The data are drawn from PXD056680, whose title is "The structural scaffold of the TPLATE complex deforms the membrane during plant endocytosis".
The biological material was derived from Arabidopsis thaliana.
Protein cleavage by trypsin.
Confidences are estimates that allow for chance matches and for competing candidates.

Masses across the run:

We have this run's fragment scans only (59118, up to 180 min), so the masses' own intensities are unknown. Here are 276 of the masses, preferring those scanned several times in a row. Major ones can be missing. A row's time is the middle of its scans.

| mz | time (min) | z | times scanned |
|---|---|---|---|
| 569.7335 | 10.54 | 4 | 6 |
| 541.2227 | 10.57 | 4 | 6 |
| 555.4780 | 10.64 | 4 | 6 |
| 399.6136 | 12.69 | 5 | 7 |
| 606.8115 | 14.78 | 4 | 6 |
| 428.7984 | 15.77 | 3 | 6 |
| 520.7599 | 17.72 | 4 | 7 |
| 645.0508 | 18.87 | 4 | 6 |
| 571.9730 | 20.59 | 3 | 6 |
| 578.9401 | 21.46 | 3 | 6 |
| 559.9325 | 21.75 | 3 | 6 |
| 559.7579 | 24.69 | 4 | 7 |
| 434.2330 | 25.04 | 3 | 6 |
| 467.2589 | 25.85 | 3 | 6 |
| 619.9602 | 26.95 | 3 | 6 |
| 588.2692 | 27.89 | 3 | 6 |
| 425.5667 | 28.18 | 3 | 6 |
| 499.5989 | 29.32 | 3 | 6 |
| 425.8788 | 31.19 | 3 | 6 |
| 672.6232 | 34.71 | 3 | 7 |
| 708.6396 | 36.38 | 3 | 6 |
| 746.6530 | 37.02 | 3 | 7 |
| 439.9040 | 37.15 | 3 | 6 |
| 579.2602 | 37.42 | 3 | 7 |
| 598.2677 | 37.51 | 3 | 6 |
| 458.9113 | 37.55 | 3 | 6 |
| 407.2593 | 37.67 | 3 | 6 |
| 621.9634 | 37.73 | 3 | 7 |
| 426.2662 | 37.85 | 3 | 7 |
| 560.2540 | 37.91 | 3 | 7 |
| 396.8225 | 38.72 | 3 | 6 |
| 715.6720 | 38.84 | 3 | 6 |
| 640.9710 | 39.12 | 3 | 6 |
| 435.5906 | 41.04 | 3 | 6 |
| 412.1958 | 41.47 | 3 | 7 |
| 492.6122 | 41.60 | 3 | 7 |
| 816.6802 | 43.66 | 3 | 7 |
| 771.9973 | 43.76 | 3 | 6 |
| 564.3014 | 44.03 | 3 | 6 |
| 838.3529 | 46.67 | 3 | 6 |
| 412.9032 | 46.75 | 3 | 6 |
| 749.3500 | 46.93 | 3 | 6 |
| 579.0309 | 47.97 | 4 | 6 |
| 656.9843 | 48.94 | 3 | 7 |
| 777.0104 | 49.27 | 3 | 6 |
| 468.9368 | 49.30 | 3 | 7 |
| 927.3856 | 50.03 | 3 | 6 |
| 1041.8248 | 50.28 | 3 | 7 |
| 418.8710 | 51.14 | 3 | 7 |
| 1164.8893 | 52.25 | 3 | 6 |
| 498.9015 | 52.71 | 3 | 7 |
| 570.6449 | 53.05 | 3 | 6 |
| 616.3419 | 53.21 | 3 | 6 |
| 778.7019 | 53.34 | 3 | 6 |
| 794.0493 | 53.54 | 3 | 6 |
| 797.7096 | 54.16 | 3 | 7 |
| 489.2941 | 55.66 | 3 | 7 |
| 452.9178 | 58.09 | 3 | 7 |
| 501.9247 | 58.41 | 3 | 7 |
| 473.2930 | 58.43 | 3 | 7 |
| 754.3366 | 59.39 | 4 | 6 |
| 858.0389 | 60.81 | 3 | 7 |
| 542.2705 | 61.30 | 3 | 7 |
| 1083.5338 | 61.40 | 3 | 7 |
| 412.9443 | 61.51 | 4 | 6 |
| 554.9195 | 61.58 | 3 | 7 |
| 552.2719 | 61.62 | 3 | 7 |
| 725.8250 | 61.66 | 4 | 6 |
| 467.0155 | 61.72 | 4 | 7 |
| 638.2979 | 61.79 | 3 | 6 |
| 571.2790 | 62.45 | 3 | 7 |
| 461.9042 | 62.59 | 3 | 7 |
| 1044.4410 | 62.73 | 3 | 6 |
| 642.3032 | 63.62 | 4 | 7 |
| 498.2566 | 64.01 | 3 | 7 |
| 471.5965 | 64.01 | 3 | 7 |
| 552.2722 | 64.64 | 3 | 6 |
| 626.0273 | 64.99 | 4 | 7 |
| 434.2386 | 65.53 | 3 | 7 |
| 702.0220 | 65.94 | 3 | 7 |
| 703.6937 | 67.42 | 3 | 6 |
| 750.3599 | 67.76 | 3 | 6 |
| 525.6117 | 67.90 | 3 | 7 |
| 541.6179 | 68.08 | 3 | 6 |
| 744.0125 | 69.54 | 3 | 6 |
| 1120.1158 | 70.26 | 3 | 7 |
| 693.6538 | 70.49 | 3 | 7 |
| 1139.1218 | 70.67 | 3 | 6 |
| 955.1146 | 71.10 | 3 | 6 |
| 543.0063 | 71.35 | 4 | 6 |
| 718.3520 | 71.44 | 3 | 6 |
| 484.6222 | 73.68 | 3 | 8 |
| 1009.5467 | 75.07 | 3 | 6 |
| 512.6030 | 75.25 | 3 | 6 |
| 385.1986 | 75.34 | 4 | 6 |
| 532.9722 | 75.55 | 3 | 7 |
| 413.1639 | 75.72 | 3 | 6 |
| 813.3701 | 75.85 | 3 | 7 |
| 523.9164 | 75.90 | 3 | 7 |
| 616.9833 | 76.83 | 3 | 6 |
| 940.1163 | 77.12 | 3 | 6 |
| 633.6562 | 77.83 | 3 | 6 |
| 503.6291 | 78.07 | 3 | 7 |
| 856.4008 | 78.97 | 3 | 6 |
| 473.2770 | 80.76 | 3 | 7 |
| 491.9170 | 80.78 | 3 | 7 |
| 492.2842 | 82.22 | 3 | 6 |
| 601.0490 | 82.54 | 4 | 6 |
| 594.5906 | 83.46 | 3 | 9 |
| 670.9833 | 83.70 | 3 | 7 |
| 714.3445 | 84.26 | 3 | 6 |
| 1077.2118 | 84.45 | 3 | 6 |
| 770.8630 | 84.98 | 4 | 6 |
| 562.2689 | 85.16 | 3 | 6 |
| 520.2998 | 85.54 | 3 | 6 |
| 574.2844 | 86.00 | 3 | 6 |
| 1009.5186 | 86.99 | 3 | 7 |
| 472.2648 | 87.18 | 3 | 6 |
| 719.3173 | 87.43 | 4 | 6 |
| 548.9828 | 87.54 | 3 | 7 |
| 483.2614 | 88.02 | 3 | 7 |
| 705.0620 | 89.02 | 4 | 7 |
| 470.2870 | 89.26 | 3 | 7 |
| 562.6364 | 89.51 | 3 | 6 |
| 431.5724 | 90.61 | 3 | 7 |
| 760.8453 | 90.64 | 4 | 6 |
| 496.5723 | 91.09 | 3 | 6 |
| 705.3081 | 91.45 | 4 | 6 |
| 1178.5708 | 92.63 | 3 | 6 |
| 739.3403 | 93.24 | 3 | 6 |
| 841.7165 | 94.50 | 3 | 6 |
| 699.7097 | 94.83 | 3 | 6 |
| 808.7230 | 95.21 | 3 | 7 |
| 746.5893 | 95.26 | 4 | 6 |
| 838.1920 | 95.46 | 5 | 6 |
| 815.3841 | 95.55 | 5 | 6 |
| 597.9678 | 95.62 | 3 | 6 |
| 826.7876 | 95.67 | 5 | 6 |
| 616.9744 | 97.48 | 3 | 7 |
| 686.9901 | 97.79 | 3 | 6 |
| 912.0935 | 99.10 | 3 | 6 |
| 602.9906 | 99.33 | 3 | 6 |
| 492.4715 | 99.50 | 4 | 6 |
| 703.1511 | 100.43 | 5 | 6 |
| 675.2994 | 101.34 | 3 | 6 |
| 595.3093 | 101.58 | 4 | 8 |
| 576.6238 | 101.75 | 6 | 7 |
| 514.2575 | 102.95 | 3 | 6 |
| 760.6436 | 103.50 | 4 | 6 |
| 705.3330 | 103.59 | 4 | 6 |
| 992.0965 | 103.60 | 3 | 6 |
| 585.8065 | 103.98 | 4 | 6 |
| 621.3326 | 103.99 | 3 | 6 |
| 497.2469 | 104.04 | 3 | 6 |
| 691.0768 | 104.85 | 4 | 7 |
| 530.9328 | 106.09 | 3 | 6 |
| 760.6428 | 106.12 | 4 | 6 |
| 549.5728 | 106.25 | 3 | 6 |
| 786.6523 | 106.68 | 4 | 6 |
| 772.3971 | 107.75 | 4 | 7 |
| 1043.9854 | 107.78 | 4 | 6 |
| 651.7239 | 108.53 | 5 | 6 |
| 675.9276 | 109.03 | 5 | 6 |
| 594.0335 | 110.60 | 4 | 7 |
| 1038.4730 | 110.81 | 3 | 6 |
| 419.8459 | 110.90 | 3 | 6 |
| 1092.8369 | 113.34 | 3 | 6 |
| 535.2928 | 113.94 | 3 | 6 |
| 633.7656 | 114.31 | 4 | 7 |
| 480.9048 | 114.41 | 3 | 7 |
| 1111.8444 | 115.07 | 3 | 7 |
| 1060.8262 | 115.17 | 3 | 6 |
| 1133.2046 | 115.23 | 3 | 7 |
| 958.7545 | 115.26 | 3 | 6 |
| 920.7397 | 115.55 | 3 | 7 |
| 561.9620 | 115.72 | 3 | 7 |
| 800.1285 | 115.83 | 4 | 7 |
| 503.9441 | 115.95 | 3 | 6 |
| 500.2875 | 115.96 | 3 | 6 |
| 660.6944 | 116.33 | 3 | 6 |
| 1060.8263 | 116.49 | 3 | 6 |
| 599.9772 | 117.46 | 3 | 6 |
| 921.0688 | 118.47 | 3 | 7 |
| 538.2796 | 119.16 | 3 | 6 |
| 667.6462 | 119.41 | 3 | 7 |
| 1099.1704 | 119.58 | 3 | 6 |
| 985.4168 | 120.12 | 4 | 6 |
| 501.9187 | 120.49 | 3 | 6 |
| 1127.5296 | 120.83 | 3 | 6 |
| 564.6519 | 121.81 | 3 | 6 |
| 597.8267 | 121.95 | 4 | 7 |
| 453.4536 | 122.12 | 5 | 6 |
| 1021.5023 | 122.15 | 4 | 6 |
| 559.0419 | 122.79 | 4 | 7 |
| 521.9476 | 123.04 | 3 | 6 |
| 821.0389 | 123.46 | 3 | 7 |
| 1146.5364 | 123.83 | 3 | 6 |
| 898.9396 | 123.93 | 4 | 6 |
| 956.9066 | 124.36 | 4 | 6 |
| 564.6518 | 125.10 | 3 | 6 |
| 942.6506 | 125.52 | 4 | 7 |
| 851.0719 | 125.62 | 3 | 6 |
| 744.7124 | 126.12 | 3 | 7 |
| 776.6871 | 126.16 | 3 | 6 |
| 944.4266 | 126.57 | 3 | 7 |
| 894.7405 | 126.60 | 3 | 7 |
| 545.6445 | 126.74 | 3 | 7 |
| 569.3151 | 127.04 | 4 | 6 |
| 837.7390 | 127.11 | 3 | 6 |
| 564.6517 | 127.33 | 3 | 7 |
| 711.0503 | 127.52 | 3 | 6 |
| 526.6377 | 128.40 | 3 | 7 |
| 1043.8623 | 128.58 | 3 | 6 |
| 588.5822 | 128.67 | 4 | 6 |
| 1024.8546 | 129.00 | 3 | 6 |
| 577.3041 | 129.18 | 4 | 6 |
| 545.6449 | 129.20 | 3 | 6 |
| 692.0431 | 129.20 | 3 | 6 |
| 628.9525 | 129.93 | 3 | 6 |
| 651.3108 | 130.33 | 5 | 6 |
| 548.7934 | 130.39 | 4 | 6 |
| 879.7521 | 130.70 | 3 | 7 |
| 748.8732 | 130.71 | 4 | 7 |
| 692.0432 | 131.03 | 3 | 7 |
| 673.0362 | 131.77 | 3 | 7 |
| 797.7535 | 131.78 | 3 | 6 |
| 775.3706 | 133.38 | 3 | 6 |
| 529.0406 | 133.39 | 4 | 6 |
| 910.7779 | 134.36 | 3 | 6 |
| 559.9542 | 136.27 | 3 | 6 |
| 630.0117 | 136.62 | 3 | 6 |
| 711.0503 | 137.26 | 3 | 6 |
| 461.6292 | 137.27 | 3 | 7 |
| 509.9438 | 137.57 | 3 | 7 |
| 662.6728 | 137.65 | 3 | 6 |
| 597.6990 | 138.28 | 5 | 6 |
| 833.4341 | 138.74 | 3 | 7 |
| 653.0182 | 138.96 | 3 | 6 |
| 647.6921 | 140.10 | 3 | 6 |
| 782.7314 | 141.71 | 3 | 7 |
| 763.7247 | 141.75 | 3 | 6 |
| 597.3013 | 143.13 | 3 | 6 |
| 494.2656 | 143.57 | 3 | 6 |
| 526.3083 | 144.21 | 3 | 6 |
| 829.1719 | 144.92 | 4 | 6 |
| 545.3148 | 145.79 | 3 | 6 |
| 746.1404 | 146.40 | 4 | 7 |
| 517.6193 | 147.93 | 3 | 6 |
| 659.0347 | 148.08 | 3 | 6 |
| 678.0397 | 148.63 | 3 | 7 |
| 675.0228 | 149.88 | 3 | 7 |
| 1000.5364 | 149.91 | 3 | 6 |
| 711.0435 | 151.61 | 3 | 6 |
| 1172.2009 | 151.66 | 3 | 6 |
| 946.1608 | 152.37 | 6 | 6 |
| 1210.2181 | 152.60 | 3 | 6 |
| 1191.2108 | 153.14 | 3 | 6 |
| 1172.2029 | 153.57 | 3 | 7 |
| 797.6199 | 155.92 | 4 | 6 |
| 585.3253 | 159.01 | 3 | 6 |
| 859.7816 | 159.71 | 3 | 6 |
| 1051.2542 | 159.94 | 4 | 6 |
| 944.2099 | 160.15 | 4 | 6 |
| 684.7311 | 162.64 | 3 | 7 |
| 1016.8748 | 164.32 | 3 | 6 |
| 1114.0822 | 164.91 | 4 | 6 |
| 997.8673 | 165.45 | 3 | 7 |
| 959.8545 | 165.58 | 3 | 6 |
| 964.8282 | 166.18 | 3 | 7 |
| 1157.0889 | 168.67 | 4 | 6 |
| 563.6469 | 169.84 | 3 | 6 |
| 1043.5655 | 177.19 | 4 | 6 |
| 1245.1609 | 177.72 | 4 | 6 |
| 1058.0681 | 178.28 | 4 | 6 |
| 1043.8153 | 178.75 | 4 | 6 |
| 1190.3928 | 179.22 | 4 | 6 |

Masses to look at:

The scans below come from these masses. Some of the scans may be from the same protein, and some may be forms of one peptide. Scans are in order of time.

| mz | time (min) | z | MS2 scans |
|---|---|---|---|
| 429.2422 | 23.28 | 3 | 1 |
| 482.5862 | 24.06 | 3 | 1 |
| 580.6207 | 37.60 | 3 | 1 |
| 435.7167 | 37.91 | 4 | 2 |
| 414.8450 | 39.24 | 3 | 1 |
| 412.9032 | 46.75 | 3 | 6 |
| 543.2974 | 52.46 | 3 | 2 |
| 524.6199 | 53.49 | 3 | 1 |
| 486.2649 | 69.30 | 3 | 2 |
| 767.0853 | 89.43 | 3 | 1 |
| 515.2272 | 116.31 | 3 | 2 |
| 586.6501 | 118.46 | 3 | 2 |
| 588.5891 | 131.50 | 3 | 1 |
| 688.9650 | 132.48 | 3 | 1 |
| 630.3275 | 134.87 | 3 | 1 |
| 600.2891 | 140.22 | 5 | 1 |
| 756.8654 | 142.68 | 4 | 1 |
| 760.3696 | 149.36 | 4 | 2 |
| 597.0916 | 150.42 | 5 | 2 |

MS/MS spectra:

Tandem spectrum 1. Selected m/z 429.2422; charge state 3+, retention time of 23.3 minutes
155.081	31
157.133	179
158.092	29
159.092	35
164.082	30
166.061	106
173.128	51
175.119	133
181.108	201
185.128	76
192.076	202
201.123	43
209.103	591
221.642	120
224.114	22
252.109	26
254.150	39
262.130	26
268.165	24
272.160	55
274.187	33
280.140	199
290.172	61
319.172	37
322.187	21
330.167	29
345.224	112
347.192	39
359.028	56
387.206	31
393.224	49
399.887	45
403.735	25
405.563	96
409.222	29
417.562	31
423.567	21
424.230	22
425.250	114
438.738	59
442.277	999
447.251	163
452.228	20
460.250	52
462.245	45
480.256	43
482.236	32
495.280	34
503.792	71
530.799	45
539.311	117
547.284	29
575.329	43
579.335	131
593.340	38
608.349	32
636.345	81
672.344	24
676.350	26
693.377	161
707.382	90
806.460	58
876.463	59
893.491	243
Likeliest peptide: AHAISLNHPGIR (99%)
Source protein: Transducin/WD40 repeat-like superfamily protein (TWD40-2, F4KIH8)
Assignments: 175.12 (y(1)), 345.22 (y(3)), 442.28 (y(4)), 221.64 (y(4)^2), 579.34 (y(5)), 290.17 (y(5)^2), 693.38 (y(6)), 347.19 (y(6)^2), 806.46 (y(7)), 403.74 (y(7)^2), 893.49 (y(8)), 447.25 (y(8)^2), 503.79 (y(9)^2), 539.31 (y(10)^2), 405.56 (y(11)^3), 209.10 (b(2)), 280.14 (b(3)), 393.22 (b(4)), 480.26 (b(5)), 593.34 (b(6)), 707.38 (b(7)), 158.09 (y(1)-17), 425.25 (y(4)-17), 676.35 (y(6)-17), 876.46 (y(8)-17), 438.74 (y(8)-17^2), 495.28 (y(9)-17^2), 530.80 (y(10)-17^2), 262.13 (b(3)-18), 462.25 (b(5)-18), 575.33 (b(6)-18), 181.11 (a(2)), 423.57 (p-17^3), 155.08 (PG internal), 157.13 (AI-28 internal), 173.13 (IS-28 internal), 185.13 (AI internal), 201.12 (IS internal), 224.11 (NH-28 internal), 252.11 (NH internal), 254.15 (AIS-18 internal), 268.17 (PGI internal), 272.16 (AIS internal), 322.19 (HAI internal), 409.22 (HAIS internal), 452.23 (SLNH internal)

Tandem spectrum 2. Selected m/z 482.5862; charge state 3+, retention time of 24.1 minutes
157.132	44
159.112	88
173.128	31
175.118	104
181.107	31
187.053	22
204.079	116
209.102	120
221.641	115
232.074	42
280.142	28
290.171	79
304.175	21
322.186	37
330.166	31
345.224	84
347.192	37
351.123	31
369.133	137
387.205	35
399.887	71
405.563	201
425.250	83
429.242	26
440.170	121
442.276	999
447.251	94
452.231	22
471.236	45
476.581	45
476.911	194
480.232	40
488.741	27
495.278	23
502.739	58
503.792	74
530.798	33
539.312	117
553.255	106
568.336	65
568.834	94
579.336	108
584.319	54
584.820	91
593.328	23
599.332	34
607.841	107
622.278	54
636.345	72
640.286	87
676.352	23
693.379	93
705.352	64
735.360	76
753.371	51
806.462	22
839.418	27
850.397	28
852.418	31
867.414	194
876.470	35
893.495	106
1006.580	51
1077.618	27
Relative to scan 1, the neutral mass is about 160.03 Da heavier. The peaks in common include scan 1's y(6), y(6)^2, y(7), y(8), y(8)^2, y(9)^2, y(10)^2 and y(11)^3. Moved by the same mass: that scan's b(2) to 369.13 (b(3) here), b(3) to 440.17 (b(4) here), b(4) to 553.26 (b(5) here), b(5) to 640.29 (b(6) here), b(6) to 753.37 (b(7) here).
Likeliest peptide: C(cam)AHAISLNHPGIR (99%)
Source protein: Transducin/WD40 repeat-like superfamily protein (TWD40-2, F4KIH8)
Assignments: 175.12 (y(1)), 345.22 (y(3)), 442.28 (y(4)), 221.64 (y(4)^2), 579.34 (y(5)), 290.17 (y(5)^2), 693.38 (y(6)), 347.19 (y(6)^2), 806.46 (y(7)), 893.50 (y(8)), 447.25 (y(8)^2), 1006.58 (y(9)), 503.79 (y(9)^2), 1077.62 (y(10)), 539.31 (y(10)^2), 607.84 (y(11)^2), 405.56 (y(11)^3), 429.24 (y(12)^3), 232.07 (b(2)), 369.13 (b(3)), 440.17 (b(4)), 553.26 (b(5)), 640.29 (b(6)), 753.37 (b(7)), 867.41 (b(8)), 502.74 (b(9)^2), 425.25 (y(4)-17), 676.35 (y(6)-17), 876.47 (y(8)-17), 495.28 (y(9)-17^2), 530.80 (y(10)-17^2), 599.33 (y(11)-17^2), 351.12 (b(3)-18), 622.28 (b(6)-18), 735.36 (b(7)-18), 204.08 (a(2)), 839.42 (a(8)), 476.58 (p-18^3), 476.91 (p-17^3), 181.11 (AH-28 internal), 209.10 (AH internal), 280.14 (AHA internal), 322.19 (HAI internal)

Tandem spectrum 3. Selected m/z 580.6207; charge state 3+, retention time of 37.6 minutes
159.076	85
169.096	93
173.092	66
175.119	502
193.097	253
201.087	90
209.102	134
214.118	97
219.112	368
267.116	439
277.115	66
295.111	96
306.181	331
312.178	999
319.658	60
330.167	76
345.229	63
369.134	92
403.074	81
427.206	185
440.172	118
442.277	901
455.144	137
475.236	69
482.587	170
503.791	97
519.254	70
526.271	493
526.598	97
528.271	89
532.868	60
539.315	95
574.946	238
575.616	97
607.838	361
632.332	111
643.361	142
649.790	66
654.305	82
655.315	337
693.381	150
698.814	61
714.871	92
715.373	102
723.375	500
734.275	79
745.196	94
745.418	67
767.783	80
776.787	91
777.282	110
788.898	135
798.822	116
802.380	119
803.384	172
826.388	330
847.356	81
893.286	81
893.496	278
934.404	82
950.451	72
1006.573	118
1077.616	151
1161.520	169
Against scan 2, the neutral mass is about 294.10 Da heavier. Recurring here: scan 2's y(4), y(6), y(8), y(9), y(9)^2, y(10), y(10)^2 and y(11)^2. Moved by the same mass, divided by the ion's charge: that scan's b(4) to 734.28 (b(6) here), b(5) to 847.36 (b(7) here), b(6) to 934.40 (b(8) here), b(8) to 1161.52 (b(10) here), b(9)^2 to 649.79 (b(11)^2 here).
Likeliest peptide: YMC(cam)AHAISLNHPGIR (99%)
Source protein: Transducin/WD40 repeat-like superfamily protein (TWD40-2, F4KIH8)
Assignments: 175.12 (y(1)), 345.23 (y(3)), 442.28 (y(4)), 693.38 (y(6)), 893.50 (y(8)), 1006.57 (y(9)), 503.79 (y(9)^2), 1077.62 (y(10)), 539.32 (y(10)^2), 607.84 (y(11)^2), 643.36 (y(12)^2), 723.38 (y(13)^2), 482.59 (y(13)^3), 788.90 (y(14)^2), 295.11 (b(2)), 455.14 (b(3)), 734.28 (b(6)), 847.36 (b(7)), 934.40 (b(8)), 1161.52 (b(10)), 649.79 (b(11)^2), 714.87 (y(13)-17^2), 267.12 (a(2)), 574.95 (p-17^3), 209.10 (AH internal), 369.13 (C(cam)AH internal), 440.17 (C(cam)AHA internal), 715.37 (y(13)-17^2 iso1)

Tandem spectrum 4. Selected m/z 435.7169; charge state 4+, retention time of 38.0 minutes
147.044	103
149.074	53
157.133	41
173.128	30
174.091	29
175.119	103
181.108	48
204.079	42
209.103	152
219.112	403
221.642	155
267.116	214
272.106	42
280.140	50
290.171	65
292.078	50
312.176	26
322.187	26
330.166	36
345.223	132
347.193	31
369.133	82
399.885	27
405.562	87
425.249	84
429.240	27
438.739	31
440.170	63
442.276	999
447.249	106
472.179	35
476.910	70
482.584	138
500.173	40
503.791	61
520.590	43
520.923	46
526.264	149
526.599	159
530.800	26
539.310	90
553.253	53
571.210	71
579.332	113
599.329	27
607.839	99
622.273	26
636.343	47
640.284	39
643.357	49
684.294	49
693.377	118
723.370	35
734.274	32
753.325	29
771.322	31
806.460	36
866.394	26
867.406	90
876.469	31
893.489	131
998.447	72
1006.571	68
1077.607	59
Same neutral mass as scan 3, in a different charge state and at about the same time. Recurring here: scan 3's y(9), y(9)^2, y(10), y(10)^2, y(11)^2, y(12)^2, y(13)^2 and y(13)^3.
Likeliest peptide: YMC(cam)AHAISLNHPGIR (99%)
Source protein: Transducin/WD40 repeat-like superfamily protein (TWD40-2, F4KIH8)
Assignments: 175.12 (y(1)), 345.22 (y(3)), 442.28 (y(4)), 221.64 (y(4)^2), 579.33 (y(5)), 290.17 (y(5)^2), 693.38 (y(6)), 347.19 (y(6)^2), 806.46 (y(7)), 893.49 (y(8)), 447.25 (y(8)^2), 1006.57 (y(9)), 503.79 (y(9)^2), 1077.61 (y(10)), 539.31 (y(10)^2), 607.84 (y(11)^2), 405.56 (y(11)^3), 643.36 (y(12)^2), 429.24 (y(12)^3), 723.37 (y(13)^2), 482.58 (y(13)^3), 526.26 (y(14)^3), 734.27 (b(6)), 425.25 (y(4)-17), 876.47 (y(8)-17), 438.74 (y(8)-17^2), 530.80 (y(10)-17^2), 599.33 (y(11)-17^2), 267.12 (a(2)), 181.11 (AH-28 internal), 209.10 (AH internal), 280.14 (AHA internal), 292.08 (MC(cam) internal), 322.19 (HAI internal), 369.13 (C(cam)AH internal), 440.17 (C(cam)AHA internal), 500.17 (MC(cam)AH internal), 526.60 (y(14)^3 iso1)

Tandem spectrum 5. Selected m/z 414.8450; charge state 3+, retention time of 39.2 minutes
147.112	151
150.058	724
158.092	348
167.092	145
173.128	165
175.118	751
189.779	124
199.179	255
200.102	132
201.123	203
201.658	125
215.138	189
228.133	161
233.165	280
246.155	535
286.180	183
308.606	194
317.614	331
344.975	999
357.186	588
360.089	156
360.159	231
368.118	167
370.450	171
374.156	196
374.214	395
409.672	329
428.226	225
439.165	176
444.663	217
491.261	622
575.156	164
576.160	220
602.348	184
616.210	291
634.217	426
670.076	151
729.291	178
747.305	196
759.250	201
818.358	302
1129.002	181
Likeliest peptide: EHHDDLAQFM (75%)
Source protein: Transducin/WD40 repeat-like superfamily protein (TWD40-2, F4KIH8), if the peptide is right
Assignments: 150.06 (y(1)), 634.22 (b(5)), 317.61 (b(5)^2), 747.31 (b(6)), 374.16 (b(6)^2), 409.67 (b(7)^2), 616.21 (b(5)-18), 308.61 (b(5)-18^2), 729.29 (b(6)-18), 368.12 (HDD internal)

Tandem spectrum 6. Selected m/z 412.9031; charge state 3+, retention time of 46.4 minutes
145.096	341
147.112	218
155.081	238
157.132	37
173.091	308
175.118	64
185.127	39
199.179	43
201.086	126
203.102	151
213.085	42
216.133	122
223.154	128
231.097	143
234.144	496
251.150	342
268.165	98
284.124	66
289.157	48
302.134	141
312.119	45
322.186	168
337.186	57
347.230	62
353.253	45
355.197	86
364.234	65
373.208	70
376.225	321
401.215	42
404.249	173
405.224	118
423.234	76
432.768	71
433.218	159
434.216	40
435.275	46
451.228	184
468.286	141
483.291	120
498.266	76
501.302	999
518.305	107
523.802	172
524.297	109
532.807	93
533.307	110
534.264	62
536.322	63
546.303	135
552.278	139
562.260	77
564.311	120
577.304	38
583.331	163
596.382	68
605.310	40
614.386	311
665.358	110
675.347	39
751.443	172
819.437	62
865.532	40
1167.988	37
Likeliest peptide: ATEALHLPGISK (99%)
Source protein: Transducin/WD40 repeat-like superfamily protein (TWD40-2, F4KIH8)
Assignments: 147.11 (y(1)), 234.14 (y(2)), 347.23 (y(3)), 404.25 (y(4)), 501.30 (y(5)), 614.39 (y(6)), 751.44 (y(7)), 376.23 (y(7)^2), 432.77 (y(8)^2), 468.29 (y(9)^2), 532.81 (y(10)^2), 583.33 (y(11)^2), 173.09 (b(2)), 302.13 (b(3)), 216.13 (y(2)-18), 483.29 (y(5)-18), 523.80 (y(10)-18^2), 524.30 (y(10)-17^2), 155.08 (b(2)-18), 284.12 (b(3)-18), 145.10 (a(2)), 157.13 (AL-28 internal), 185.13 (AL internal), 201.09 (EA internal), 203.10 (TE-28 internal), 213.09 (TE-18 internal), 223.15 (LH-28 internal), 231.10 (TE internal), 251.15 (LH internal), 268.17 (LPG internal), 322.19 (ALH internal), 355.20 (PGIS internal), 364.23 (LHL internal), 405.22 (HLPG internal), 451.23 (EALH internal), 533.31 (y(10)^2 iso1)

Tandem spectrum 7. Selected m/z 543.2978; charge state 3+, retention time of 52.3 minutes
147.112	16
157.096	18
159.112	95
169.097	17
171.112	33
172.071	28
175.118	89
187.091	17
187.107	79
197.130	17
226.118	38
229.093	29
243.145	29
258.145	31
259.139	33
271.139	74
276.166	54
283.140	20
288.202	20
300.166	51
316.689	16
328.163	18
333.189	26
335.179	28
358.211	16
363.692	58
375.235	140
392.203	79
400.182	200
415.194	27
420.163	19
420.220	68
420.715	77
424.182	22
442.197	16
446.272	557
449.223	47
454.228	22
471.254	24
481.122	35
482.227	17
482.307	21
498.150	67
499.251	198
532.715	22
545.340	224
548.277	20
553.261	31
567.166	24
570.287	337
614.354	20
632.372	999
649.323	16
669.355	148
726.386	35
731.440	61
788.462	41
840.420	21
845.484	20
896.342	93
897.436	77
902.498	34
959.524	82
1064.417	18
Likeliest peptide: (cam)-VNEVAVGGGGVSVAVTR (85%)
Source protein: Transducin/WD40 repeat-like superfamily protein (TWD40-2, F4KIH8)
Assignments: 175.12 (y(1)), 276.17 (y(2)), 375.24 (y(3)), 446.27 (y(4)), 545.34 (y(5)), 632.37 (y(6)), 316.69 (y(6)^2), 731.44 (y(7)), 788.46 (y(8)), 845.48 (y(9)), 902.50 (y(10)), 959.52 (y(11)), 157.10 (b(1)), 271.14 (b(2)), 400.18 (b(3)), 499.25 (b(4)), 570.29 (b(5)), 669.36 (b(6)), 840.42 (b(9)), 897.44 (b(10)), 259.14 (y(2)-17), 358.21 (y(3)-17), 482.23 (b(4)-17), 553.26 (b(5)-17), 243.15 (a(2)), 471.25 (a(4)), 159.11 (VS-28 internal), 169.10 (VS-18 internal), 171.11 (VA internal), 172.07 (GGG internal), 187.11 (VS internal), 229.09 (GGGG internal), 258.15 (SVA internal)

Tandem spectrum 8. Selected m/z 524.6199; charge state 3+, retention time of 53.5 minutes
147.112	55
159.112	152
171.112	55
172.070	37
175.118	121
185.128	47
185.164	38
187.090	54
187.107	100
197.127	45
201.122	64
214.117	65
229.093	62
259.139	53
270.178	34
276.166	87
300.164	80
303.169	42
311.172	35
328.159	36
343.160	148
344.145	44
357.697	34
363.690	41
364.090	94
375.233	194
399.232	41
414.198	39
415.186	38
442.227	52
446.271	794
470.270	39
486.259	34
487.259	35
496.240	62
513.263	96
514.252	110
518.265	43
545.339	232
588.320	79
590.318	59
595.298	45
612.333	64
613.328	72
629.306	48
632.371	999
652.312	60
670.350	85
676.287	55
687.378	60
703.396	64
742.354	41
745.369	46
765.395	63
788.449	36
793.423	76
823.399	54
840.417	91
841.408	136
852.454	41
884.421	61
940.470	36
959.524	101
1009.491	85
Likeliest peptide: VNEVAVGGGGVSVAVTR via the M+1 peak (20%) / VN(deam)EVAVGGGGVSVAVTR (5%)
Either deamidation, or the instrument picked a heavier isotope.
Source protein: Transducin/WD40 repeat-like superfamily protein (TWD40-2, F4KIH8), if the peptide is right
Assignments (top candidate): 175.12 (y(1)), 276.17 (y(2)), 375.23 (y(3)), 446.27 (y(4)), 545.34 (y(5)), 632.37 (y(6)), 959.52 (y(11)), 214.12 (b(2)), 343.16 (b(3)), 442.23 (b(4)), 513.26 (b(5)), 612.33 (b(6)), 840.42 (b(10)), 259.14 (y(2)-17), 496.24 (b(5)-17), 765.40 (b(9)-18), 823.40 (b(10)-17), 1009.49 (b(12)-17), 159.11 (VS-28 internal), 171.11 (VA internal), 172.07 (GGG internal), 187.11 (VS internal), 201.12 (VT internal), 229.09 (GGGG internal), 270.18 (VAV internal), 414.20 (NEVA internal)

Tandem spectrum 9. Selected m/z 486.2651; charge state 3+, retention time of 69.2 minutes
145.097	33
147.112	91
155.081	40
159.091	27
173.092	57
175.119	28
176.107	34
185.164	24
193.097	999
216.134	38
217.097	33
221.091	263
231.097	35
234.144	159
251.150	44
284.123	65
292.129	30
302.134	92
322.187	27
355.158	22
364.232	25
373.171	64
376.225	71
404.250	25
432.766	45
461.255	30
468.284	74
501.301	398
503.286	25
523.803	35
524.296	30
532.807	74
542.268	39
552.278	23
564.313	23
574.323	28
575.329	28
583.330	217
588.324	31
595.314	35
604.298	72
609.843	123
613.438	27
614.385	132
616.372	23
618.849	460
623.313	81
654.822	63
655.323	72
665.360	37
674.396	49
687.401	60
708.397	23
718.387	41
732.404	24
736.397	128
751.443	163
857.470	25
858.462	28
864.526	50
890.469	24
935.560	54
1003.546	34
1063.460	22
Relative to scan 6, this peptide measures about 220.09 Da heavier. Shared peaks include scan 6's y(5), y(6), y(7), y(7)^2, y(8)^2, y(9)^2, y(10)^2 and y(11)^2.
Likeliest peptide: GYATEALHLPGISK (99%)
Source protein: Transducin/WD40 repeat-like superfamily protein (TWD40-2, F4KIH8)
Assignments: 147.11 (y(1)), 234.14 (y(2)), 404.25 (y(4)), 501.30 (y(5)), 614.39 (y(6)), 751.44 (y(7)), 376.23 (y(7)^2), 864.53 (y(8)), 432.77 (y(8)^2), 935.56 (y(9)), 468.28 (y(9)^2), 532.81 (y(10)^2), 583.33 (y(11)^2), 618.85 (y(12)^2), 221.09 (b(2)), 292.13 (b(3)), 216.13 (y(2)-18), 523.80 (y(10)-18^2), 524.30 (y(10)-17^2), 574.32 (y(11)-18^2), 609.84 (y(12)-18^2), 193.10 (a(2)), 145.10 (AT-28 internal), 155.08 (PG internal), 173.09 (AT internal), 231.10 (TE internal), 251.15 (LH internal), 284.12 (ATE-18 internal), 302.13 (ATE internal), 322.19 (ALH internal), 364.23 (LHL internal), 373.17 (ATEA internal)

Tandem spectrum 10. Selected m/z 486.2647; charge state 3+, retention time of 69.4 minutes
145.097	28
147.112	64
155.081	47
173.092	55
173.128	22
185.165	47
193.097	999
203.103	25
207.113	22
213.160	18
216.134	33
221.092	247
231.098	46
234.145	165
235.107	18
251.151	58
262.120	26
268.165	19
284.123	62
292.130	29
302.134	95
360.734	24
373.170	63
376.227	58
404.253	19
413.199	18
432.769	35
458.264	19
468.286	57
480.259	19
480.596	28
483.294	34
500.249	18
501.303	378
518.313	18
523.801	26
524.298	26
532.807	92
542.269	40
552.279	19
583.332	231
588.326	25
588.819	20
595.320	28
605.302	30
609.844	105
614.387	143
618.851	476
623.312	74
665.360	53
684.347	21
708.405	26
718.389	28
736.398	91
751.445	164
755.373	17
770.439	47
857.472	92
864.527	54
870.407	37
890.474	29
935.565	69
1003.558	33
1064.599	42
The same precursor as scan 9 and at about the same time. Recurring here: scan 9's y(7)^2, y(8), y(8)^2, y(9), y(9)^2, y(10)^2, y(11)^2 and y(12)^2.
Likeliest peptide: GYATEALHLPGISK (99%)
Source protein: Transducin/WD40 repeat-like superfamily protein (TWD40-2, F4KIH8)
Assignments: 147.11 (y(1)), 234.15 (y(2)), 404.25 (y(4)), 501.30 (y(5)), 251.15 (y(5)^2), 614.39 (y(6)), 751.45 (y(7)), 376.23 (y(7)^2), 864.53 (y(8)), 432.77 (y(8)^2), 935.57 (y(9)), 468.29 (y(9)^2), 1064.60 (y(10)), 532.81 (y(10)^2), 583.33 (y(11)^2), 618.85 (y(12)^2), 221.09 (b(2)), 292.13 (b(3)), 216.13 (y(2)-18), 483.29 (y(5)-18), 523.80 (y(10)-18^2), 524.30 (y(10)-17^2), 609.84 (y(12)-18^2), 413.20 (b(8)-18^2), 193.10 (a(2)), 480.26 (p-18^3), 145.10 (AT-28 internal), 155.08 (PG internal), 173.09 (AT internal), 203.10 (TE-28 internal), 207.11 (YA-28 internal), 231.10 (TE internal), 235.11 (YA internal), 268.17 (LPG internal), 284.12 (ATE-18 internal), 302.13 (ATE internal), 373.17 (ATEA internal), 480.60 (p-18^3 iso1)

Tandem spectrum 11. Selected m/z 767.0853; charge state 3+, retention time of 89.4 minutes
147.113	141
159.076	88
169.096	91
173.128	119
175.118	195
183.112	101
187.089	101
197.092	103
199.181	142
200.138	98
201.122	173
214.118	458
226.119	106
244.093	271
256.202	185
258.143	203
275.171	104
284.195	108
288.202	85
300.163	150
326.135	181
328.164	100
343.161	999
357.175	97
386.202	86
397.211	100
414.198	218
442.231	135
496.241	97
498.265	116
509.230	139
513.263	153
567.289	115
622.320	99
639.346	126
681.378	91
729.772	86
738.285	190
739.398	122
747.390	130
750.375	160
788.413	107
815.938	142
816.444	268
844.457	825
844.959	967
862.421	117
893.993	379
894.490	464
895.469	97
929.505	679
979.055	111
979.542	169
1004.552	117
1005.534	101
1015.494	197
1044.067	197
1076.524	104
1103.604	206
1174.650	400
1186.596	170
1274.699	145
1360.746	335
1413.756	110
Likeliest peptide: VNEVAVGGGGVSVAVTRFPVEQK (99%)
Source protein: Transducin/WD40 repeat-like superfamily protein (TWD40-2, F4KIH8)
Assignments: 147.11 (y(1)), 275.17 (y(2)), 747.39 (y(6)), 1004.55 (y(8)), 1103.60 (y(9)), 1174.65 (y(10)), 1360.75 (y(12)), 815.94 (y(16)^2), 844.46 (y(17)^2), 893.99 (y(18)^2), 929.51 (y(19)^2), 979.06 (y(20)^2), 214.12 (b(2)), 343.16 (b(3)), 442.23 (b(4)), 513.26 (b(5)), 258.14 (y(2)-17), 386.20 (y(3)-18), 197.09 (b(2)-17), 326.14 (b(3)-17), 496.24 (b(5)-17), 173.13 (VT-28 internal), 183.11 (VT-18 internal), 201.12 (VT internal), 244.09 (NE internal), 357.18 (VEQ internal), 414.20 (NEVA internal), 816.44 (y(16)^2 iso1), 844.96 (y(17)^2 iso1), 894.49 (y(18)^2 iso1)

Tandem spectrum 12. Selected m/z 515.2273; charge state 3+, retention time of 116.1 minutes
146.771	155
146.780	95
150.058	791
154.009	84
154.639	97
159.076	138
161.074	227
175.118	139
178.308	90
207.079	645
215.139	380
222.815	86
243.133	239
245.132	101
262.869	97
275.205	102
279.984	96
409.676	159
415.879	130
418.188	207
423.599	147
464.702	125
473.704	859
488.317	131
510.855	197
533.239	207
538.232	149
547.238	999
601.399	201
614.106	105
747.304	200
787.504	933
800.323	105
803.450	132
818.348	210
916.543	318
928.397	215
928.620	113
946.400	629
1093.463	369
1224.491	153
Likeliest peptide: EHHDDLAQFMLGM (99%)
Source protein: Transducin/WD40 repeat-like superfamily protein (TWD40-2, F4KIH8)
Assignments: 150.06 (y(1)), 207.08 (y(2)), 747.30 (b(6)), 818.35 (b(7)), 409.68 (b(7)^2), 946.40 (b(8)), 473.70 (b(8)^2), 1093.46 (b(9)), 547.24 (b(9)^2), 928.40 (b(8)-18), 464.70 (b(8)-18^2), 538.23 (b(9)-18^2), 245.13 (ML internal)

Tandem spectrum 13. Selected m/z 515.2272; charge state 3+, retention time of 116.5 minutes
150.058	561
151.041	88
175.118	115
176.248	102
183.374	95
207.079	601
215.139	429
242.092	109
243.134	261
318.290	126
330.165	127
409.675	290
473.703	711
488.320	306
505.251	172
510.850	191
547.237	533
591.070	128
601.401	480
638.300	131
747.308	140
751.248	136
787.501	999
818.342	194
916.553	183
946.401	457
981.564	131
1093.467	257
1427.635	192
The same precursor as scan 12 and at about the same time. The peaks in common include that scan's b(7), b(7)^2, b(8), b(8)^2, b(9), b(9)^2, y(1) and y(2).
Likeliest peptide: EHHDDLAQFMLGM (99%)
Source protein: Transducin/WD40 repeat-like superfamily protein (TWD40-2, F4KIH8)
Assignments: 150.06 (y(1)), 207.08 (y(2)), 747.31 (b(6)), 818.34 (b(7)), 409.68 (b(7)^2), 946.40 (b(8)), 473.70 (b(8)^2), 1093.47 (b(9)), 547.24 (b(9)^2)

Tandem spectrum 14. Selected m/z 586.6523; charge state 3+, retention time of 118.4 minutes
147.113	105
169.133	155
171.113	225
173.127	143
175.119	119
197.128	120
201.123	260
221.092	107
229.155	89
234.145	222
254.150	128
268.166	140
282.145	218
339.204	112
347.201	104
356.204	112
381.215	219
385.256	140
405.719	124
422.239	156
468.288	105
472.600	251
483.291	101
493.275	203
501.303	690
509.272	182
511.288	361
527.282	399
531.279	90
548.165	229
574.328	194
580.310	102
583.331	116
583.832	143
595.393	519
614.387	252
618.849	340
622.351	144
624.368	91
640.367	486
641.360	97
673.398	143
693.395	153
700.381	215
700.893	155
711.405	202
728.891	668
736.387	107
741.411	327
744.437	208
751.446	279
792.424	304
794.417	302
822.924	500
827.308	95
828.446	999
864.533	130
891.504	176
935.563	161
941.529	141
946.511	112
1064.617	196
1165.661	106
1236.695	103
Relative to scan 9, the neutral mass is about 301.16 Da heavier. Shared peaks include scan 9's y(5), y(6), y(7), y(8), y(9), y(9)^2, y(11)^2 and y(12)^2.
Likeliest peptide: LGMGYATEALHLPGISK (90%)
Source protein: Transducin/WD40 repeat-like superfamily protein (TWD40-2, F4KIH8)
Assignments: 147.11 (y(1)), 234.15 (y(2)), 501.30 (y(5)), 614.39 (y(6)), 751.45 (y(7)), 864.53 (y(8)), 935.56 (y(9)), 468.29 (y(9)^2), 1064.62 (y(10)), 1165.66 (y(11)), 583.33 (y(11)^2), 1236.70 (y(12)), 618.85 (y(12)^2), 700.38 (y(13)^2), 728.89 (y(14)^2), 794.42 (y(15)^2), 822.92 (y(16)^2), 171.11 (b(2)), 483.29 (y(5)-18), 574.33 (y(11)-18^2), 268.17 (LPG internal), 583.83 (y(11)^2 iso1)

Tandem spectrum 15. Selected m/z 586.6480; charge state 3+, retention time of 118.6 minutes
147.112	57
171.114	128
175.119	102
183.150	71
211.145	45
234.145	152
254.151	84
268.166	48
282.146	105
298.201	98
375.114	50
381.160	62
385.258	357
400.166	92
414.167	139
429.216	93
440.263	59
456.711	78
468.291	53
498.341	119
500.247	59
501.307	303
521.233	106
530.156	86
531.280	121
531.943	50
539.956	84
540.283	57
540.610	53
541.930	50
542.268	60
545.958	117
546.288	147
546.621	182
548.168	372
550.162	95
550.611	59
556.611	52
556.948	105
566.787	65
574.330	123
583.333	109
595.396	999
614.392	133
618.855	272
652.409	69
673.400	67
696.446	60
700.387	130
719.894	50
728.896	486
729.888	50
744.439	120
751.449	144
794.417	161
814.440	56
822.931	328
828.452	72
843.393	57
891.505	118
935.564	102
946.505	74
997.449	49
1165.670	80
The same precursor as scan 14 and at about the same time. Shared peaks include scan 14's y(9)^2, y(11), y(11)^2, y(12)^2, y(13)^2, y(14)^2, y(15)^2 and y(16)^2.
Likeliest peptide: LGMGYATEALHLPGISK (99%)
Source protein: Transducin/WD40 repeat-like superfamily protein (TWD40-2, F4KIH8)
Assignments: 147.11 (y(1)), 234.15 (y(2)), 501.31 (y(5)), 614.39 (y(6)), 751.45 (y(7)), 935.56 (y(9)), 468.29 (y(9)^2), 1165.67 (y(11)), 583.33 (y(11)^2), 618.86 (y(12)^2), 700.39 (y(13)^2), 728.90 (y(14)^2), 794.42 (y(15)^2), 822.93 (y(16)^2), 171.11 (b(2)), 574.33 (y(11)-18^2), 719.89 (y(14)-18^2), 268.17 (LPG internal)

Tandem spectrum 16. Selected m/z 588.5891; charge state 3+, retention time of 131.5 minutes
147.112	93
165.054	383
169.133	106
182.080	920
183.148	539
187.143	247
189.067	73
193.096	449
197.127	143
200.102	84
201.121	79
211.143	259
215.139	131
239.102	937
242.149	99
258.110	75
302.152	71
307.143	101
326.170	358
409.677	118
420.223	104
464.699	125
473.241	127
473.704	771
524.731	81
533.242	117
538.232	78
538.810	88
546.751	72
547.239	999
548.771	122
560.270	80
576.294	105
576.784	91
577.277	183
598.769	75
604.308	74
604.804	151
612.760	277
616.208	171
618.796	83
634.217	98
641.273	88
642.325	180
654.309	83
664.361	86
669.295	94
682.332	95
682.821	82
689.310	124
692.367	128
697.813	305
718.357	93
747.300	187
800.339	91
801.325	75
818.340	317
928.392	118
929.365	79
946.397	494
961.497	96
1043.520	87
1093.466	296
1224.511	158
Compared with scan 12, the neutral mass is about 220.09 Da heavier. Shared peaks include scan 12's b(6), b(7), b(7)^2, b(8), b(8)^2, b(9) and b(9)^2.
Likeliest peptide: EHHDDLAQFMLGMGY (99%)
Source protein: Transducin/WD40 repeat-like superfamily protein (TWD40-2, F4KIH8)
Assignments: 182.08 (y(1)), 239.10 (y(2)), 634.22 (b(5)), 747.30 (b(6)), 818.34 (b(7)), 409.68 (b(7)^2), 946.40 (b(8)), 473.70 (b(8)^2), 1093.47 (b(9)), 547.24 (b(9)^2), 1224.51 (b(10)), 612.76 (b(10)^2), 669.30 (b(11)^2), 697.81 (b(12)^2), 616.21 (b(5)-18), 800.34 (b(7)-18), 928.39 (b(8)-18), 929.37 (b(8)-17), 464.70 (b(8)-18^2), 538.23 (b(9)-18^2), 689.31 (b(12)-17^2), 189.07 (GM internal), 200.10 (AQ internal), 302.15 (MLG internal)

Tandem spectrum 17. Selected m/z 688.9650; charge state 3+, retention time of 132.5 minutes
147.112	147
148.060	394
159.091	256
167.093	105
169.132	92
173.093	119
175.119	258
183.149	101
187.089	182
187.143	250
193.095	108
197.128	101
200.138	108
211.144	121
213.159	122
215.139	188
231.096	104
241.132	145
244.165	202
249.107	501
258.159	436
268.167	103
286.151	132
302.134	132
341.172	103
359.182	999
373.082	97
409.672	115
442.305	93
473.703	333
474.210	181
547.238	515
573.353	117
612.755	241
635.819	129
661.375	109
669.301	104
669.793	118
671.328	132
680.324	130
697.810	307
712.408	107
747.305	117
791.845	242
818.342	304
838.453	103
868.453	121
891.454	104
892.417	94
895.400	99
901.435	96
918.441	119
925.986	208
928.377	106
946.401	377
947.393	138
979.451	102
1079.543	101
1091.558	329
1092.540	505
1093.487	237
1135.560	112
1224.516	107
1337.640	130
Relative to scan 16, the neutral mass is about 301.13 Da heavier. Recurring here: scan 16's b(8), b(8)^2, b(9), b(9)^2, b(10), b(10)^2, b(11)^2 and b(12)^2.
Likeliest peptide: EHHDDLAQFMLGMGYATE (99%)
Source protein: Transducin/WD40 repeat-like superfamily protein (TWD40-2, F4KIH8)
Assignments: 148.06 (y(1)), 249.11 (y(2)), 747.31 (b(6)), 818.34 (b(7)), 409.67 (b(7)^2), 946.40 (b(8)), 473.70 (b(8)^2), 1093.49 (b(9)), 547.24 (b(9)^2), 1224.52 (b(10)), 612.76 (b(10)^2), 669.30 (b(11)^2), 697.81 (b(12)^2), 791.85 (b(14)^2), 231.10 (y(2)-18), 302.13 (y(3)-18), 928.38 (b(8)-18)

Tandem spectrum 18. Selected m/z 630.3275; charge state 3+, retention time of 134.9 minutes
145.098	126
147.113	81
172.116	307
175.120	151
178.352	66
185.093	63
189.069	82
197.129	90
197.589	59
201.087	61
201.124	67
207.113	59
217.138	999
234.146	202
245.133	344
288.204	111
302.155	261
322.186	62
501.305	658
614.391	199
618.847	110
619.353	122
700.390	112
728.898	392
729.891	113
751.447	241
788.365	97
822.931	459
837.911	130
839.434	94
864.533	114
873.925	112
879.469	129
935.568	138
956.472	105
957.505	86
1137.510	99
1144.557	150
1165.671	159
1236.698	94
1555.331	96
Relative to scan 14, the neutral mass is about 131.03 Da heavier. Recurring here: scan 14's y(8), y(9), y(11), y(12), y(12)^2, y(13)^2, y(14)^2 and y(16)^2.
Likeliest peptide: MLGMGYATEALHLPGISK (99%)
Source protein: Transducin/WD40 repeat-like superfamily protein (TWD40-2, F4KIH8)
Assignments: 147.11 (y(1)), 234.15 (y(2)), 501.31 (y(5)), 614.39 (y(6)), 751.45 (y(7)), 864.53 (y(8)), 935.57 (y(9)), 1165.67 (y(11)), 1236.70 (y(12)), 618.85 (y(12)^2), 700.39 (y(13)^2), 728.90 (y(14)^2), 822.93 (y(16)^2), 879.47 (y(17)^2), 245.13 (b(2)), 302.16 (b(3)), 217.14 (a(2)), 189.07 (GM internal), 201.09 (EA internal), 201.12 (IS internal), 322.19 (ALH internal), 619.35 (y(12)^2 iso1)

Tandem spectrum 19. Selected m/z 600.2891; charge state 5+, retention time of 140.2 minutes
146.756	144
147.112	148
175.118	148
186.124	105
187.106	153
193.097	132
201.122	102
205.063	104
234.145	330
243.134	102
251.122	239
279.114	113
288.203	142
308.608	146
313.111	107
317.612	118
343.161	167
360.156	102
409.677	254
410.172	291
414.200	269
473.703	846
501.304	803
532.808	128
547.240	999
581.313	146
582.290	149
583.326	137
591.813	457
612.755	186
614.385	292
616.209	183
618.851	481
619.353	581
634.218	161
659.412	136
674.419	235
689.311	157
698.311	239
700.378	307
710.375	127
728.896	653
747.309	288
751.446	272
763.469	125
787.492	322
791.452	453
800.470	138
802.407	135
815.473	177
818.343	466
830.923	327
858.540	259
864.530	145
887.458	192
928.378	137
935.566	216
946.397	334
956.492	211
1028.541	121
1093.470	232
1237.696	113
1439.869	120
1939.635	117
Relative to scan 17, this peptide measures about 932.54 Da heavier. Shared peaks include scan 17's b(6), b(7), b(7)^2, b(8), b(8)^2, b(9), b(9)^2 and b(10)^2.
Likeliest peptide: EHHDDLAQFMLGM(ox)GYATEALHLPGISK (99%)
Source protein: Transducin/WD40 repeat-like superfamily protein (TWD40-2, F4KIH8)
Assignments: 147.11 (y(1)), 234.15 (y(2)), 501.30 (y(5)), 614.39 (y(6)), 751.45 (y(7)), 864.53 (y(8)), 935.57 (y(9)), 532.81 (y(10)^2), 583.33 (y(11)^2), 618.85 (y(12)^2), 700.38 (y(13)^2), 728.90 (y(14)^2), 802.41 (y(15)^2), 830.92 (y(16)^2), 887.46 (y(17)^2), 634.22 (b(5)), 317.61 (b(5)^2), 747.31 (b(6)), 818.34 (b(7)), 409.68 (b(7)^2), 946.40 (b(8)), 473.70 (b(8)^2), 1093.47 (b(9)), 547.24 (b(9)^2), 612.76 (b(10)^2), 616.21 (b(5)-18), 308.61 (b(5)-18^2), 928.38 (b(8)-18), 689.31 (b(12)-17^2), 201.12 (IS internal), 205.06 (GM(ox) internal), 251.12 (FM-28 internal), 279.11 (FM internal), 619.35 (y(12)^2 iso1)

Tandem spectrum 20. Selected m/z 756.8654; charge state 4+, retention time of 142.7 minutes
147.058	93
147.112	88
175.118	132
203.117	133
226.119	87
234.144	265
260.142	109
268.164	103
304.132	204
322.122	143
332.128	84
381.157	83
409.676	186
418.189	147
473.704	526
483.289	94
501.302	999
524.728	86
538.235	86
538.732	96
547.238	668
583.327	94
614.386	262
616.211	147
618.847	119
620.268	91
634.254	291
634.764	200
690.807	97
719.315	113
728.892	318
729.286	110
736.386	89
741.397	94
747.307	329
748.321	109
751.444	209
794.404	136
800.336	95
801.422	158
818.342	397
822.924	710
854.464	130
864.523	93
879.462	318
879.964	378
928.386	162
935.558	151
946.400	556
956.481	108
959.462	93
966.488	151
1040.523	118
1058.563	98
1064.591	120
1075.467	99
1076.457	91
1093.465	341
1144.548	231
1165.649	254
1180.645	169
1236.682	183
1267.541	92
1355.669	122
Likeliest peptide: no confident match

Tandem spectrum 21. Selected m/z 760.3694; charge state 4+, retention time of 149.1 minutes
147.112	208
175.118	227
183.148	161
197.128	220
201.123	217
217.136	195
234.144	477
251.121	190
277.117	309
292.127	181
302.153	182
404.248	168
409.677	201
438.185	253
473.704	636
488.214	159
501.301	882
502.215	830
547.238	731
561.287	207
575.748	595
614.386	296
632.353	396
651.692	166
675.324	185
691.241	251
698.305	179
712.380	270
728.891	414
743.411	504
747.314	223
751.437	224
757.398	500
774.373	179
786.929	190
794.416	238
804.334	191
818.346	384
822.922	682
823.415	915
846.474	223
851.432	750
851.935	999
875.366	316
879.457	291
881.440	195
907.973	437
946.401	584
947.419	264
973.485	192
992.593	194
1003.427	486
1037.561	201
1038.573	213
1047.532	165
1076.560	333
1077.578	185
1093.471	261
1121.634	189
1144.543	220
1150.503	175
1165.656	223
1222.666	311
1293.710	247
Against scan 19, this peptide measures about 41.04 Da heavier. The peaks in common include scan 19's b(8), b(8)^2, b(9), b(9)^2, y(1), y(2), y(5) and y(6). Shifted by that mass, divided by the ion's charge: scan 19's y(15)^2 to 822.92, y(16)^2 to 851.43, y(17)^2 to 907.97.
Likeliest peptide: EHHDDLAQFMLGMGYATEALH(cam)LPGISK (50%) / EHHDDLAQFMLGMGYATE(cam)ALHLPGISK (15%)
Localization is not certain.
Source protein: Transducin/WD40 repeat-like superfamily protein (TWD40-2, F4KIH8), if the peptide is right
Assignments (top candidate): 147.11 (y(1)), 234.14 (y(2)), 404.25 (y(4)), 501.30 (y(5)), 614.39 (y(6)), 992.59 (y(9)), 1121.63 (y(10)), 1222.67 (y(11)), 1293.71 (y(12)), 728.89 (y(13)^2), 757.40 (y(14)^2), 822.92 (y(15)^2), 851.43 (y(16)^2), 907.97 (y(17)^2), 973.49 (y(18)^2), 747.31 (b(6)), 818.35 (b(7)), 409.68 (b(7)^2), 946.40 (b(8)), 473.70 (b(8)^2), 1093.47 (b(9)), 547.24 (b(9)^2), 201.12 (IS internal), 292.13 (GYA internal), 302.15 (MLG internal), 851.94 (y(16)^2 iso1)

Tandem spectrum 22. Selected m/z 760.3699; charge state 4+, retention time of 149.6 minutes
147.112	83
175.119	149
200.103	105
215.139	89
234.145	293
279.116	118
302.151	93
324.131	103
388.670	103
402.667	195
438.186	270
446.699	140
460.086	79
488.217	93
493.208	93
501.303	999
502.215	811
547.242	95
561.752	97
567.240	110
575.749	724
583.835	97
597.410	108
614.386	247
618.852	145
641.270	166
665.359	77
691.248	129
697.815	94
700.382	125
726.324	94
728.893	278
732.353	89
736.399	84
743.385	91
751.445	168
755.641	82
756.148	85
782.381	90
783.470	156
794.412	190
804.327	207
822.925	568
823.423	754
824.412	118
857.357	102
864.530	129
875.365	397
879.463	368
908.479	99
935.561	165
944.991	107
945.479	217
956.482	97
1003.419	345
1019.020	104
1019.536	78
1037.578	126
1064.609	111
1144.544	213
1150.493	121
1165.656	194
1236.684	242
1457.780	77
Likeliest peptide: (cam)-EHHDDLAQFMLGMGYATEALHLPGISK (45%) / EH(cam)HDDLAQFMLGMGYATEALHLPGISK (25%) / E(cam)HHDDLAQFMLGMGYATEALHLPGISK (5%)
Localization is not certain.
Source protein: Transducin/WD40 repeat-like superfamily protein (TWD40-2, F4KIH8), if the peptide is right
Assignments (top candidate): 147.11 (y(1)), 234.15 (y(2)), 501.30 (y(5)), 614.39 (y(6)), 751.45 (y(7)), 864.53 (y(8)), 935.56 (y(9)), 1064.61 (y(10)), 1165.66 (y(11)), 1236.68 (y(12)), 618.85 (y(12)^2), 700.38 (y(13)^2), 728.89 (y(14)^2), 794.41 (y(15)^2), 822.93 (y(16)^2), 879.46 (y(17)^2), 944.99 (y(18)^2), 324.13 (b(2)), 691.25 (b(5)), 804.33 (b(6)), 402.67 (b(6)^2), 875.37 (b(7)), 438.19 (b(7)^2), 1003.42 (b(8)), 502.22 (b(8)^2), 1150.49 (b(9)), 575.75 (b(9)^2), 641.27 (b(10)^2), 697.82 (b(11)^2), 726.32 (b(12)^2), 547.24 (b(14)^3), 857.36 (b(7)-18), 493.21 (b(8)-18^2), 567.24 (b(9)-17^2), 200.10 (AQ internal), 279.12 (FM internal), 302.15 (MLG internal), 823.42 (y(16)^2 iso1)

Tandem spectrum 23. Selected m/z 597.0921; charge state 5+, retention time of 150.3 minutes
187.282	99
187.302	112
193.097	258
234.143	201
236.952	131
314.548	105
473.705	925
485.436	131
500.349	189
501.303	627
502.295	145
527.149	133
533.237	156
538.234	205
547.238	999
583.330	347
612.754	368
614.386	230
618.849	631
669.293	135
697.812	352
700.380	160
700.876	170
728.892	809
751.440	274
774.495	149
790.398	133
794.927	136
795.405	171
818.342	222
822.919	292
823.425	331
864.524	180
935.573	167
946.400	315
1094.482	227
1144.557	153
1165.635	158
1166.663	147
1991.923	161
Compared with scan 19, the neutral mass is about 15.99 Da lighter. The peaks in common include that scan's y(6), y(7), y(8), y(9), y(11)^2, y(12)^2, y(13)^2 and y(14)^2. Shifted by that mass, divided by the ion's charge: that scan's y(16)^2 to 822.92.
Likeliest peptide: EHHDDLAQFMLGMGYATEALHLPGISK (99%)
Source protein: Transducin/WD40 repeat-like superfamily protein (TWD40-2, F4KIH8)
Assignments: 234.14 (y(2)), 501.30 (y(5)), 614.39 (y(6)), 751.44 (y(7)), 864.52 (y(8)), 935.57 (y(9)), 1165.64 (y(11)), 583.33 (y(11)^2), 618.85 (y(12)^2), 700.38 (y(13)^2), 728.89 (y(14)^2), 822.92 (y(16)^2), 818.34 (b(7)), 946.40 (b(8)), 473.71 (b(8)^2), 547.24 (b(9)^2), 612.75 (b(10)^2), 669.29 (b(11)^2), 697.81 (b(12)^2), 538.23 (b(9)-18^2), 700.88 (y(13)^2 iso1), 823.43 (y(16)^2 iso1)

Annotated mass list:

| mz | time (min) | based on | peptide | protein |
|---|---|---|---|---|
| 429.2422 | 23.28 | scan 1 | AHAISLNHPGIR | TWD40-2 |
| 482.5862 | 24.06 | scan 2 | C(cam)AHAISLNHPGIR | TWD40-2 |
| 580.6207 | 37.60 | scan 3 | YMC(cam)AHAISLNHPGIR | TWD40-2 |
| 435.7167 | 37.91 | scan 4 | YMC(cam)AHAISLNHPGIR | TWD40-2 |
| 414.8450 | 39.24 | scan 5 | EHHDDLAQFM (uncertain) | TWD40-2, if the peptide is right |
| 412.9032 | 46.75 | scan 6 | ATEALHLPGISK | TWD40-2 |
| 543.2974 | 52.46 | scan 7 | (cam)-VNEVAVGGGGVSVAVTR | TWD40-2 |
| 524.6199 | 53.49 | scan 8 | VNEVAVGGGGVSVAVTR via the M+1 peak (only a guess) | TWD40-2, if the peptide is right |
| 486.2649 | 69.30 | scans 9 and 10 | GYATEALHLPGISK | TWD40-2 |
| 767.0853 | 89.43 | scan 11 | VNEVAVGGGGVSVAVTRFPVEQK | TWD40-2 |
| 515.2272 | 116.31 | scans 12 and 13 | EHHDDLAQFMLGM | TWD40-2 |
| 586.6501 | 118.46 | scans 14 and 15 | LGMGYATEALHLPGISK | TWD40-2 |
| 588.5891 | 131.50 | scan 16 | EHHDDLAQFMLGMGY | TWD40-2 |
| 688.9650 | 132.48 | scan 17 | EHHDDLAQFMLGMGYATE | TWD40-2 |
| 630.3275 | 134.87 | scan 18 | MLGMGYATEALHLPGISK | TWD40-2 |
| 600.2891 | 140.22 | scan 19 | EHHDDLAQFMLGM(ox)GYATEALHLPGISK | TWD40-2 |
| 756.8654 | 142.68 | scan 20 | unknown | - |
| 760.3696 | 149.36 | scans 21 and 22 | EHHDDLAQFMLGMGYATEALH(cam)LPGISK (uncertain) | TWD40-2, if the peptide is right |
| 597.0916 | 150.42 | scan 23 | EHHDDLAQFMLGMGYATEALHLPGISK | TWD40-2 |

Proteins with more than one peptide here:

- Scans 1, 2, 3, 4, 6, 7, 9, 10, 11, 12, 13, 14, 15, 16, 17, 18, 19 and 23: 13 peptides of Transducin/WD40 repeat-like superfamily protein (TWD40-2, F4KIH8). These scans cover residues 842-864, 886-900 and 923-949 of its 1377 residues. Scans 5, 8, 21 and 22 may belong here too.